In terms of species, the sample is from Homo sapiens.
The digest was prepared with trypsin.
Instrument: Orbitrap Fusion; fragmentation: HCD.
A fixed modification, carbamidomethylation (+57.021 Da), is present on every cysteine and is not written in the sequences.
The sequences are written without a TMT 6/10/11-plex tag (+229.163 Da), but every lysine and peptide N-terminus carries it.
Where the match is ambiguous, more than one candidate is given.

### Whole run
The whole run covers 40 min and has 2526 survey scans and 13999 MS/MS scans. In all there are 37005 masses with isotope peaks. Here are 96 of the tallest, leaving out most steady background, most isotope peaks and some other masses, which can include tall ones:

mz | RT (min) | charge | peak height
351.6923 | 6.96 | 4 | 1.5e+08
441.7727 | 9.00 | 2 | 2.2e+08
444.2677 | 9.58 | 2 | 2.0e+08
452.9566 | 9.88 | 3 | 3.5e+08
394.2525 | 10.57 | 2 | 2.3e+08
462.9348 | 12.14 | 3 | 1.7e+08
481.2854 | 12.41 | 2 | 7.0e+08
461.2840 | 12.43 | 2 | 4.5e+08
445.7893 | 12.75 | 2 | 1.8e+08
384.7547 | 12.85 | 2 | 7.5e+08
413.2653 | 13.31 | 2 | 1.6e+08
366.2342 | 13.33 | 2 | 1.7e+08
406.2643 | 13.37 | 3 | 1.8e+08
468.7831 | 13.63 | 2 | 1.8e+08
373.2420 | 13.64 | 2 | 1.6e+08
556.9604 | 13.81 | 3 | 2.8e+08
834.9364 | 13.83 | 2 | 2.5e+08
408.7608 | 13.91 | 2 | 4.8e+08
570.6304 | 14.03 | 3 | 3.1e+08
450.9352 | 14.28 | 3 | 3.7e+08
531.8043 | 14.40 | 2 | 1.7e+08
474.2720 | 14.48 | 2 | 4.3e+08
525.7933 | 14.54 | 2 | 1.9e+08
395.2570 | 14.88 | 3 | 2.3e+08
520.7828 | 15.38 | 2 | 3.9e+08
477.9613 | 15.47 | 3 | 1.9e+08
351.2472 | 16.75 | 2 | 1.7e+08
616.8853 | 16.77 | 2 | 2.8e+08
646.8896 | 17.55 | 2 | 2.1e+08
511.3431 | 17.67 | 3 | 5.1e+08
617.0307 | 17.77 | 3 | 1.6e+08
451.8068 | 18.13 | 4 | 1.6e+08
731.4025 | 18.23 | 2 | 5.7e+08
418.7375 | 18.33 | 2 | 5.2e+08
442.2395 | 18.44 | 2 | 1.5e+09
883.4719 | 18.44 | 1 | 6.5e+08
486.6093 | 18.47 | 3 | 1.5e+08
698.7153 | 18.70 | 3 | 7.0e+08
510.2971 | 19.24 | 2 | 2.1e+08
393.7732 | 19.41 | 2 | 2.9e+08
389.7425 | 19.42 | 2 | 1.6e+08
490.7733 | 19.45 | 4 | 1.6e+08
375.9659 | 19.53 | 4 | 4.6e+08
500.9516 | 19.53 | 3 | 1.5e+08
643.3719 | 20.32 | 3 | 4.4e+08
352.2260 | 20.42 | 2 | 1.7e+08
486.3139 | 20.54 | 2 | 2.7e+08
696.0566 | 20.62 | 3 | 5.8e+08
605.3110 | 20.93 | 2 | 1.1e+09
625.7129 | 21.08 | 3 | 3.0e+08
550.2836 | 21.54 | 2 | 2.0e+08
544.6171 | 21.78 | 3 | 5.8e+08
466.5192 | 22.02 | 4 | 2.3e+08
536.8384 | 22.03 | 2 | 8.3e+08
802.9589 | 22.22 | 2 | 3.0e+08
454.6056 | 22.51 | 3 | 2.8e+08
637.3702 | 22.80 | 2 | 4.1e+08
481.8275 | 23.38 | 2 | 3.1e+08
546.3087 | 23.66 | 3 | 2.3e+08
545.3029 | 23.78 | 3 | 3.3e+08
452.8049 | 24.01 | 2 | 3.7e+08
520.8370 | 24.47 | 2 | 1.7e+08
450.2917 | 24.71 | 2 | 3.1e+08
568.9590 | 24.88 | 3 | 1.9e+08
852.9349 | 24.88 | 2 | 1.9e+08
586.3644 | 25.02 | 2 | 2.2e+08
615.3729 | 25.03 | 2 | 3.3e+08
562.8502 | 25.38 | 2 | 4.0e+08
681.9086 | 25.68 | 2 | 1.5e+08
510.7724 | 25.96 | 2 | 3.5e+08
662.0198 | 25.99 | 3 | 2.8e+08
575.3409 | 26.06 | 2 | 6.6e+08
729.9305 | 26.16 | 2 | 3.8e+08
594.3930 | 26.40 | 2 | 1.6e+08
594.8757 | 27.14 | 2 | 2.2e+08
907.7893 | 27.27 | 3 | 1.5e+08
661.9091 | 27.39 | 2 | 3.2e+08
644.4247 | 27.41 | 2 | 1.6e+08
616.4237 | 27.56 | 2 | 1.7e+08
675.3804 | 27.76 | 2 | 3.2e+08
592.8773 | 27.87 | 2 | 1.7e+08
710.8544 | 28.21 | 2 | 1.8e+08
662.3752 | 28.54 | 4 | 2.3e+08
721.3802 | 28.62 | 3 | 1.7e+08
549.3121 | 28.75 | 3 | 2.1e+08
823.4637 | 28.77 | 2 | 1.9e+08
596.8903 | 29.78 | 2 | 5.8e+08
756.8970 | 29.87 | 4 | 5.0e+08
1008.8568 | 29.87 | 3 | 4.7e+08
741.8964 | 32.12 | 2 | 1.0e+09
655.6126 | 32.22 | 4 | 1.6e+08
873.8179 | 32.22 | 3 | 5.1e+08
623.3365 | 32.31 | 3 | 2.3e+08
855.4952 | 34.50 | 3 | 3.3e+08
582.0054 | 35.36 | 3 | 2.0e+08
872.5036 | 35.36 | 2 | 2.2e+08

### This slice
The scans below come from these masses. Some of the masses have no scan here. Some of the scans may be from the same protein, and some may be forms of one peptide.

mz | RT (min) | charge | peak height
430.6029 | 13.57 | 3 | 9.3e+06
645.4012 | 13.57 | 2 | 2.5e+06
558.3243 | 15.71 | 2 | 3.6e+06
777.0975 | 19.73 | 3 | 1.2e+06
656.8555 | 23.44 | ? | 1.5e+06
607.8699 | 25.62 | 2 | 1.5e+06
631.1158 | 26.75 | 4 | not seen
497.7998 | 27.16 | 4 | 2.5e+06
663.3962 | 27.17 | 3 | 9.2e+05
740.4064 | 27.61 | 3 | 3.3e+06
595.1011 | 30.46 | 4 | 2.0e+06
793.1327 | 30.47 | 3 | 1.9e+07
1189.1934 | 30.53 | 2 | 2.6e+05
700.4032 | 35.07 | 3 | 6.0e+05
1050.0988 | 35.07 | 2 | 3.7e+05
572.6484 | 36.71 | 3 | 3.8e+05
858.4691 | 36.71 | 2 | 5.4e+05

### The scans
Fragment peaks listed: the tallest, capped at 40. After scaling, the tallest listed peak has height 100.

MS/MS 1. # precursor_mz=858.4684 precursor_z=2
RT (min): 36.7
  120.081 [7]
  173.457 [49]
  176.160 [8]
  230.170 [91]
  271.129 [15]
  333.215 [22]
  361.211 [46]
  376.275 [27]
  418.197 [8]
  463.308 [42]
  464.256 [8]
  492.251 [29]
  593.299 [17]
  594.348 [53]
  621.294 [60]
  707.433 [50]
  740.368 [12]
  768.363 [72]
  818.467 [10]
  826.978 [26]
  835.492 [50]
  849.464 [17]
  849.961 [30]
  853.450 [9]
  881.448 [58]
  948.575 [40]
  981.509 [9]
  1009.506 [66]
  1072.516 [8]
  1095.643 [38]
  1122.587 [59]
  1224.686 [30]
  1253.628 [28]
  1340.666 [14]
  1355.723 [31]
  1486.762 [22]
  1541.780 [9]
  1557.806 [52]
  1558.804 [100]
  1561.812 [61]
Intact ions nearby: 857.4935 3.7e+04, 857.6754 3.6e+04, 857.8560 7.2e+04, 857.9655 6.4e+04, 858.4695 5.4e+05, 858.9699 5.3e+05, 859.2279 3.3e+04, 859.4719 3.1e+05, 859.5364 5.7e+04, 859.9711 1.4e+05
Fragment ions: 120.081 immonium F; 230.170 intact tag; 333.215 a1; 361.211 b1; 376.275 y1; 463.308 y2; 464.256 a2; 492.251 b2; 593.299 a3; 594.348 y3; 621.294 b3; 707.433 y4; 740.368 a4; 768.363 b4; 818.467 y5-NH3; 835.492 y5; 849.464 p-H2O++; 849.961 p-NH3++; 853.450 a5; 881.448 b5; 948.575 y6; 981.509 a6; 1009.506 b6; 1095.643 y7; 1122.587 b7; 1224.686 y8; 1253.628 b8; 1340.666 b9; 1355.723 y9
Hits: {"MMEFLQLMSK": "high, 99%"}

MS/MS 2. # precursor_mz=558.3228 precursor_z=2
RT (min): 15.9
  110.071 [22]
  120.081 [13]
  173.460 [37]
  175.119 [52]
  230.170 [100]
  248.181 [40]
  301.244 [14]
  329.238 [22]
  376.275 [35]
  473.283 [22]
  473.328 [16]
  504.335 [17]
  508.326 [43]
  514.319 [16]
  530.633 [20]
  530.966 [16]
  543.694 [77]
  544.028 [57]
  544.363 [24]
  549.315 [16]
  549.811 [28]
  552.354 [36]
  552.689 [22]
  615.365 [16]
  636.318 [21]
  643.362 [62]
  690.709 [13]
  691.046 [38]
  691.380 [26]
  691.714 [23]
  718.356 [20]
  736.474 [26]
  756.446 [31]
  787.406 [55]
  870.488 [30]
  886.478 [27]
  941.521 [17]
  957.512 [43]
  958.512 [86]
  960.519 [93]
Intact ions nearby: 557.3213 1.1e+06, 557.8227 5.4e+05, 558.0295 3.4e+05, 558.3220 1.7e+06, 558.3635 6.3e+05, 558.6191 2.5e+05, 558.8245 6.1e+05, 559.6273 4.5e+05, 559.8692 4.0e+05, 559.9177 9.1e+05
Fragment ions: 175.119 y1; 230.170 intact tag; 301.244 a1; 329.238 b1; 473.283 y4; 514.319 b3; 549.315 p-H2O++; 549.811 p-NH3++; 615.365 a4; 643.362 b4; 756.446 b5; 787.406 y7; 870.488 b6; 941.521 b7
Hits: {"VANELNAR": "high, 99%"}

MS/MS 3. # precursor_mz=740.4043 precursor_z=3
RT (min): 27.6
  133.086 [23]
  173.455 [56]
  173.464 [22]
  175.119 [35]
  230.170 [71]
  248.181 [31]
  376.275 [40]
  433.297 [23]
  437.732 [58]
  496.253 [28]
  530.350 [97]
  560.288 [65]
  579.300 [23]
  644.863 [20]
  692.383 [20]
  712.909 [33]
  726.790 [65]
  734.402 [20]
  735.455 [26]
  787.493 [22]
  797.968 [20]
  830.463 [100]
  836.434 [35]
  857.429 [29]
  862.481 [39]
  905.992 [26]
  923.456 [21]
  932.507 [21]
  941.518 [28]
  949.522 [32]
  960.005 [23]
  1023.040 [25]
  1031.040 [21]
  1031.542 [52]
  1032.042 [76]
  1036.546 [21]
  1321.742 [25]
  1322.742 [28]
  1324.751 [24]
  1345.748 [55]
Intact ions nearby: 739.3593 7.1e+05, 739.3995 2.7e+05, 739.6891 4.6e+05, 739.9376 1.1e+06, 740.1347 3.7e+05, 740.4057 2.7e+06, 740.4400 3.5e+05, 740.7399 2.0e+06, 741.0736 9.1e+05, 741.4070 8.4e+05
Fragment ions: 175.119 y1; 230.170 intact tag; 437.732 b7++; 496.253 y4; 560.288 b4; 712.909 b12++; 734.402 p-H2O+++; 797.968 b14++; 830.463 y15++; 857.429 b7-NH3; 862.481 b15++; 905.992 b16++; 923.456 y8; 932.507 b17-H2O++; 941.518 b17++; 960.005 y18++; 1023.040 b18++; 1036.546 y9; 1345.748 y12
Hits: {"ASGDSARPVLLQVAESAYR": "high, 99%"}
Another precursor seems to contribute: DSFLGSIPGK, charge 2, m/z 739.94; its peaks: 376.275 y1; 433.297 y2; 530.350 y3; 579.300 b3; 692.383 b4; 787.493 y6; 836.434 b6; 949.522 b7

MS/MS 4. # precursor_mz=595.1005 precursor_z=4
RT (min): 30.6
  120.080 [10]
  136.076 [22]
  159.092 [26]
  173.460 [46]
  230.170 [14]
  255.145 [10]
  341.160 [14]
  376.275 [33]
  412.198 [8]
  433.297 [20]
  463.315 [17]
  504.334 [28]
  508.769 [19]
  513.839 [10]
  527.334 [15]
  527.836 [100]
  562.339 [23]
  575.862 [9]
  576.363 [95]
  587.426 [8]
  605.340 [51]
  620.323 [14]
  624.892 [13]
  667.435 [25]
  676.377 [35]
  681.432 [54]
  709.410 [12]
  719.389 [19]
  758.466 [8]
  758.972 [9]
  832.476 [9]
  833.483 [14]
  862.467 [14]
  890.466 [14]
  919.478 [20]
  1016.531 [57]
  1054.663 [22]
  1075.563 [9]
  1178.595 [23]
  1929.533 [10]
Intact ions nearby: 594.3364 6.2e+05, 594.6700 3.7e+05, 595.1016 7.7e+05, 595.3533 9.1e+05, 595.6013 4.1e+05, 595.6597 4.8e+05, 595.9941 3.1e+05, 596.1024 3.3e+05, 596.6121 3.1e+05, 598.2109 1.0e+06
Fragment ions: 136.076 immonium Y; 159.092 immonium W; 230.170 intact tag; 255.145 y2-NH3; 341.160 int(PGW); 412.198 int(PGWA); 463.315 b4++; 508.769 y9++; 527.836 b5++; 576.363 b6++; 587.426 b1; 605.340 y5; 624.892 b7++; 676.377 y6; 681.432 b8++; 758.466 b10++; 758.972 b10++ M+1; 919.478 y8; 1016.531 y9; 1054.663 b5
Hits: {"KPLQEPPIPGWAGYLPR": "high, 99%"}

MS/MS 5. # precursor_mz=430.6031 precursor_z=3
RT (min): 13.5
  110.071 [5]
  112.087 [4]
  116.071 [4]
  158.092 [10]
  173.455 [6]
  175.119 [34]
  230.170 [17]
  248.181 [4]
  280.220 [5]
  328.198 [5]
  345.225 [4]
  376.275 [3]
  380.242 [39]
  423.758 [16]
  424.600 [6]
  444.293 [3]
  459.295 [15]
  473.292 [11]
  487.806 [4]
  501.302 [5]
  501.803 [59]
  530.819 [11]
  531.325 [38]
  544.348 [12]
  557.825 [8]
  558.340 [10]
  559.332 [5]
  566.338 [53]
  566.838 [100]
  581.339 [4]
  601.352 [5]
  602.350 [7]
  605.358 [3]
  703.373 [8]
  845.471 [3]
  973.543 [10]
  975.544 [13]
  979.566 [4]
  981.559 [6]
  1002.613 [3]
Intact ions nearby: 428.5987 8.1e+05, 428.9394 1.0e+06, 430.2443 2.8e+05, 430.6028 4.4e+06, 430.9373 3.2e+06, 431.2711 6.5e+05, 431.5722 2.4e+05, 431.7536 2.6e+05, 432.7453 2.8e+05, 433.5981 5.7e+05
Fragment ions: 112.087 immonium R-NH3; 158.092 y1-NH3; 175.119 y1; 230.170 intact tag; 328.198 y3-NH3; 345.225 y3; 380.242 b3++; 423.758 b4++; 424.600 p-H2O+++; 444.293 y4; 473.292 b5++; 501.803 b6++; 531.325 y5; 558.340 b7++; 703.373 y7
Hits: {"KGDSVGLR": "high, 99%"}

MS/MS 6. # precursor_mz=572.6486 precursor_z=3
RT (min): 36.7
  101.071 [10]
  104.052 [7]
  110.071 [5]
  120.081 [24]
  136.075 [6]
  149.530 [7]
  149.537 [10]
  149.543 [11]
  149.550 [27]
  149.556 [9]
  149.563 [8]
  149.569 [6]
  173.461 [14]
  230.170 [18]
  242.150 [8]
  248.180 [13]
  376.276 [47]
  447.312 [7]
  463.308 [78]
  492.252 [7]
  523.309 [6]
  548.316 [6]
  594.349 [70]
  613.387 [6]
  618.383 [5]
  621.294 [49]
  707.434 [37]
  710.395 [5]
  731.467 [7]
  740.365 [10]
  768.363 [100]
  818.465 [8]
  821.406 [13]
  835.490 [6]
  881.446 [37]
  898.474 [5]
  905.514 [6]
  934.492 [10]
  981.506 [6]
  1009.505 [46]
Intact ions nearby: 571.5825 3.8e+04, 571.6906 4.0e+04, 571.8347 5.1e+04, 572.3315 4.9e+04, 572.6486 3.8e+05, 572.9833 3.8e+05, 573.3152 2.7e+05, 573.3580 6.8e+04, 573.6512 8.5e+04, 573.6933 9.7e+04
Same neutral mass as scan 1, in a different charge state and at about the same time. Recurring here: scan 1's b4, b5, b6, y1, y2, y3, y4 and y5.
Fragment ions: 101.071 immonium Q; 104.052 immonium M; 120.081 immonium F; 230.170 intact tag; 242.150 int(LQ); 376.276 y1; 463.308 y2; 492.252 b2; 594.349 y3; 621.294 b3; 707.434 y4; 740.365 a4; 768.363 b4; 818.465 y5-NH3; 835.490 y5; 881.446 b5; 981.506 a6; 1009.505 b6
Hits: {"MMEFLQLMSK": "high, 99%"}

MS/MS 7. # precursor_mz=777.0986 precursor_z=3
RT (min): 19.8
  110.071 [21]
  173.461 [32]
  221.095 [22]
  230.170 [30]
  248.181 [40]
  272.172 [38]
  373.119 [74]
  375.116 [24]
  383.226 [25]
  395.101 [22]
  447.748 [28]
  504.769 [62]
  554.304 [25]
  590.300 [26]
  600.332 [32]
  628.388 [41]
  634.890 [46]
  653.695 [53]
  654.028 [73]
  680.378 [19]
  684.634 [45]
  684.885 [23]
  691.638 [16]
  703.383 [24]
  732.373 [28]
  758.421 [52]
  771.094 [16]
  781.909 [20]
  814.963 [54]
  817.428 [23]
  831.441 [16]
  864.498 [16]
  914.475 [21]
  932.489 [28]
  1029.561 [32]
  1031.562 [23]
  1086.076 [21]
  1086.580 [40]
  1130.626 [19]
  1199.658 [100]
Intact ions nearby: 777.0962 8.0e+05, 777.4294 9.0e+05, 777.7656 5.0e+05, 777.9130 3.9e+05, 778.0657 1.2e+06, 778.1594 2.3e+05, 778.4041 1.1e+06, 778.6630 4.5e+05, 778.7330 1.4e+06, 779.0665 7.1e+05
Fragment ions: 230.170 intact tag; 272.172 y2; 590.300 b4; 600.332 y8++; 703.383 b5; 771.094 p-H2O+++; 831.441 b7; 914.475 b8-H2O; 932.489 b8; 1029.561 b16++; 1031.562 b9; 1130.626 b10; 1199.658 y8
Hits: {"STGDIAGTVVPETNKEPR": "fairly high, 90%"}

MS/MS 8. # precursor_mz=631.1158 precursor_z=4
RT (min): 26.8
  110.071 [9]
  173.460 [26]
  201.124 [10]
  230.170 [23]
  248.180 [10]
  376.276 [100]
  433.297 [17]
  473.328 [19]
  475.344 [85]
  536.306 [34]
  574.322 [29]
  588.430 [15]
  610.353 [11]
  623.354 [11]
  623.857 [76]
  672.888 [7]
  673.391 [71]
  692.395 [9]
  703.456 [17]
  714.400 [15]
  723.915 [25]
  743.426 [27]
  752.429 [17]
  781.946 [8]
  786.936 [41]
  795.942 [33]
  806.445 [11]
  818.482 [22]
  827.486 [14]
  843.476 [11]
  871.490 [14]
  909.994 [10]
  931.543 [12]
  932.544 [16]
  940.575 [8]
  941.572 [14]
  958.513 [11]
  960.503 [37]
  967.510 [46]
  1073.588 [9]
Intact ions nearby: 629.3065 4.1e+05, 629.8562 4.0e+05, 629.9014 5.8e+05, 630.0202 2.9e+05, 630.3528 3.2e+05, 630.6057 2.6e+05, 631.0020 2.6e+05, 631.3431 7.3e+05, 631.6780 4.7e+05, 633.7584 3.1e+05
Fragment ions: 201.124 int(TV); 230.170 intact tag; 376.276 y1; 475.344 y2; 574.322 b6++; 588.430 y3; 623.857 b7++; 673.391 b8++; 703.456 y4; 723.915 b9++; 743.426 b10-H2O++; 752.429 b10++; 786.936 b11-H2O++; 795.942 b11++; 818.482 y5; 843.476 b12-H2O++; 909.994 b13++; 958.513 b14-H2O++; 967.510 b14++; 1073.588 b16++
Hits: {"KENSETVVTGSLDDLVK": "high, 99%"}

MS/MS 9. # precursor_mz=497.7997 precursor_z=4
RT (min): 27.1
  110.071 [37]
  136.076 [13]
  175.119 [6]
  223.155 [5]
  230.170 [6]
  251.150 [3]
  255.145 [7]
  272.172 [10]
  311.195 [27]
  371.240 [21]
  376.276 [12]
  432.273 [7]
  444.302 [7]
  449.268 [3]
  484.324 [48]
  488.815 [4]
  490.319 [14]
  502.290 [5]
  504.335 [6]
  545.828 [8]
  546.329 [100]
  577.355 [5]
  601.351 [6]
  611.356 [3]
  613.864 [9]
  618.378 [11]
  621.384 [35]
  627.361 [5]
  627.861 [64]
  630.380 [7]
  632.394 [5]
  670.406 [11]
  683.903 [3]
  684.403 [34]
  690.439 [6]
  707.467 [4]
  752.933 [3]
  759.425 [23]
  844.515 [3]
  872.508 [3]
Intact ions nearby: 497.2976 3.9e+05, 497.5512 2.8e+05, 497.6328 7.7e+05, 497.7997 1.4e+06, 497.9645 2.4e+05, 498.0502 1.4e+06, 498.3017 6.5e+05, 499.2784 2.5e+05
Fragment ions: 110.071 immonium H; 136.076 immonium Y; 175.119 y1; 223.155 int(IH-CO); 230.170 intact tag; 251.150 int(IH); 255.145 y2-NH3; 272.172 y2; 311.195 y5++; 371.240 y3; 432.273 b3++; 449.268 y7++; 484.324 y4; 488.815 b4++; 502.290 b8+++; 546.329 b5++; 621.384 y5; 627.861 b6++; 684.403 b7++; 752.933 b8++
Hits: {"FKELDYIHIVPR": "high, 99%"}
Another precursor seems to contribute: TLWEIQNK, charge 3, m/z 497.30; its peaks: 376.276 y1; 444.302 b2; 490.319 y2; 618.378 y3; 630.380 b3; 759.425 b4; 872.508 b5

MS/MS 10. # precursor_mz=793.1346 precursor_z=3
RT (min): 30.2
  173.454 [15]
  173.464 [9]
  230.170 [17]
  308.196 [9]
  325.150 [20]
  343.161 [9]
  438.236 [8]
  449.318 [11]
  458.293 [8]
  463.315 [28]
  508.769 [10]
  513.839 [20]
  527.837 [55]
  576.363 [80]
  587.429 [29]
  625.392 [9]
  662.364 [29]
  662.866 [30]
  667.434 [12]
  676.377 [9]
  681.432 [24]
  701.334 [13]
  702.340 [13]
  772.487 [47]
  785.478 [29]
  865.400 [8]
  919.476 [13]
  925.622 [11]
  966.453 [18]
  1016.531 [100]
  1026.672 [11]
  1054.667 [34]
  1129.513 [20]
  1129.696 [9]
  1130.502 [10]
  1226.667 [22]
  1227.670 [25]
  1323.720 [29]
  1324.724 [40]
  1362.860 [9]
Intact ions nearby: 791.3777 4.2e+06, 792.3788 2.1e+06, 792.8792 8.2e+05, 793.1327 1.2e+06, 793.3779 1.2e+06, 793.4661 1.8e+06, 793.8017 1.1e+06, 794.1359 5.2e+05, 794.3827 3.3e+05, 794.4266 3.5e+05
Same neutral mass as scan 4, at another charge and at about the same time. The peaks in common include that scan's b5, b5++, b6++, b8++, y6, y8, y9 and y9++.
Fragment ions: 230.170 intact tag; 308.196 int(PPI); 463.315 b4++; 508.769 y9++; 527.837 b5++; 576.363 b6++; 587.429 b1; 662.364 y12++; 662.866 y12++ M+1; 676.377 y6; 681.432 b8++; 919.476 y8; 925.622 b4; 1016.531 y9; 1026.672 a5; 1054.667 b5; 1226.667 y11; 1227.670 y11 M+1; 1323.720 y12; 1324.724 y12 M+1
Hits: {"KPLQEPPIPGWAGYLPR": "fairly high, 90%"}

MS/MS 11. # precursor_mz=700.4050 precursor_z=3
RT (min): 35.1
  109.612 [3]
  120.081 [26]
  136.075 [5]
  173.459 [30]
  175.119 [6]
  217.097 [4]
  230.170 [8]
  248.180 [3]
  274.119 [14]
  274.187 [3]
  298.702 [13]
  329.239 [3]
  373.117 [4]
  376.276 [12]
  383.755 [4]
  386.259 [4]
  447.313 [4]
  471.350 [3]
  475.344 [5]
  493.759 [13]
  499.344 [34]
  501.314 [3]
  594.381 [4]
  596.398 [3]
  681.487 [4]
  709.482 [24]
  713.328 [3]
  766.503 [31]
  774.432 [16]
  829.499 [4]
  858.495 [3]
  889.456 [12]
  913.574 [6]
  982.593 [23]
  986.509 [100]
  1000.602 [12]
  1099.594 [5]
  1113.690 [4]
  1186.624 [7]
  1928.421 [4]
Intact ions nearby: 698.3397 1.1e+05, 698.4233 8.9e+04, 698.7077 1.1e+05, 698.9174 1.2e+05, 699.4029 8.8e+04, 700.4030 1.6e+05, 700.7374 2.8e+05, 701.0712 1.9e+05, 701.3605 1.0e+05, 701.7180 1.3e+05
Fragment ions: 120.081 immonium F; 175.119 y1; 230.170 intact tag; 274.187 y2; 329.239 b1; 373.117 int(PDC); 386.259 b2; 471.350 a3; 493.759 y8++; 499.344 b3; 501.314 y4; 596.398 b4; 681.487 a5; 709.482 b5; 713.328 int(PDCLQV); 766.503 b6; 774.432 y6; 889.456 y7; 913.574 b7; 982.593 b8-H2O; 986.509 y8; 1000.602 b8; 1099.594 y9; 1113.690 b9; 1186.624 y10
Hits: {"VGLPIGFSLPDCLQVVR": "high, 99%"}

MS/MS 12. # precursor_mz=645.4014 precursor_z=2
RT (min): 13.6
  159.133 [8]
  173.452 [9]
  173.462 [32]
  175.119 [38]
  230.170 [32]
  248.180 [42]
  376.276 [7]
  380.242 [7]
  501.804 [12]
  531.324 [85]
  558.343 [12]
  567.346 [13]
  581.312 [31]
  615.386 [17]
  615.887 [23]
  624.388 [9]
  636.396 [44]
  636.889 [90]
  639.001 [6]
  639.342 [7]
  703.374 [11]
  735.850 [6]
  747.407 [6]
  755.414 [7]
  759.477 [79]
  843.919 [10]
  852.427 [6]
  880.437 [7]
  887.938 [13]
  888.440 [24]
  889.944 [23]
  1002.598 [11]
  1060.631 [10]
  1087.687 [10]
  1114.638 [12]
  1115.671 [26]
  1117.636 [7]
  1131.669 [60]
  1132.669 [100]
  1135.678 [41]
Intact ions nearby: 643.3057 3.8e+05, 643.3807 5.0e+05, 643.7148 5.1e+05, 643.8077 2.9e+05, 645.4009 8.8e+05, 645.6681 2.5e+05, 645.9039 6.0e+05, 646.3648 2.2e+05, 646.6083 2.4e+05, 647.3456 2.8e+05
Same neutral mass as scan 5, in a different charge state and at about the same time. The peaks in common include scan 5's b6++, b7++, y1, y5 and y7.
Fragment ions: 175.119 y1; 230.170 intact tag; 501.804 b6++; 531.324 y5; 558.343 b7++; 636.396 p-H2O++; 636.889 p-NH3++; 703.374 y7; 759.477 b3; 1002.598 b6; 1087.687 a7; 1115.671 b7
Hits: {"KGDSVGLR": "fairly high, 85%"}

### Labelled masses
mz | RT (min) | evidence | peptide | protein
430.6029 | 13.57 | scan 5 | KGDSVGLR | TJP2 (or a close relative)
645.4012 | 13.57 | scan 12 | KGDSVGLR | TJP2 (or a close relative)
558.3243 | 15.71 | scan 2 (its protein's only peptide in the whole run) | VANELNAR | SLC66A2 (rests on one peptide)
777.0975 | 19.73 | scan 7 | STGDIAGTVVPETNKEPR | TJP2
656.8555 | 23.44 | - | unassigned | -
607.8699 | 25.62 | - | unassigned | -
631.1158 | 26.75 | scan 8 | KENSETVVTGSLDDLVK | SKIC8
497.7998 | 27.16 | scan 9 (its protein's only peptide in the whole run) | FKELDYIHIVPR | DCDC2C (rests on one peptide)
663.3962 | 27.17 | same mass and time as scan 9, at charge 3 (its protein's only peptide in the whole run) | FKELDYIHIVPR | DCDC2C (rests on one peptide)
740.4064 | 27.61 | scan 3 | ASGDSARPVLLQVAESAYR | SLC25A13
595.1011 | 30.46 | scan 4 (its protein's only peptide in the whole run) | KPLQEPPIPGWAGYLPR | SPMIP5 (rests on one peptide)
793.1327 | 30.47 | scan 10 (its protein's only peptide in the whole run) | KPLQEPPIPGWAGYLPR | SPMIP5 (rests on one peptide)
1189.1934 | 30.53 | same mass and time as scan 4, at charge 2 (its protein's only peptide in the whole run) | KPLQEPPIPGWAGYLPR | SPMIP5 (rests on one peptide)
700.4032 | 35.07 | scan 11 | VGLPIGFSLPDCLQVVR | UBAP1
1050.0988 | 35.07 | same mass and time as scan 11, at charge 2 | VGLPIGFSLPDCLQVVR | UBAP1
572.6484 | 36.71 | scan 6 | MMEFLQLMSK | UBAP1
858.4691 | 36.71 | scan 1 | MMEFLQLMSK | UBAP1

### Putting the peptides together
- Scans 1, 6 and 11: 2 peptides of Ubiquitin-associated protein 1 (UBAP1, Q9NZ09). These scans cover residues 34-50 and 457-466 of its 502 residues.
- Scans 5, 7 and 12: 2 peptides of Tight junction protein 2 (TJP2, Q9UDY2). These scans cover residues 461-478 and 517-524 of its 1190 residues. 1 of the peptides could also come from a close relative.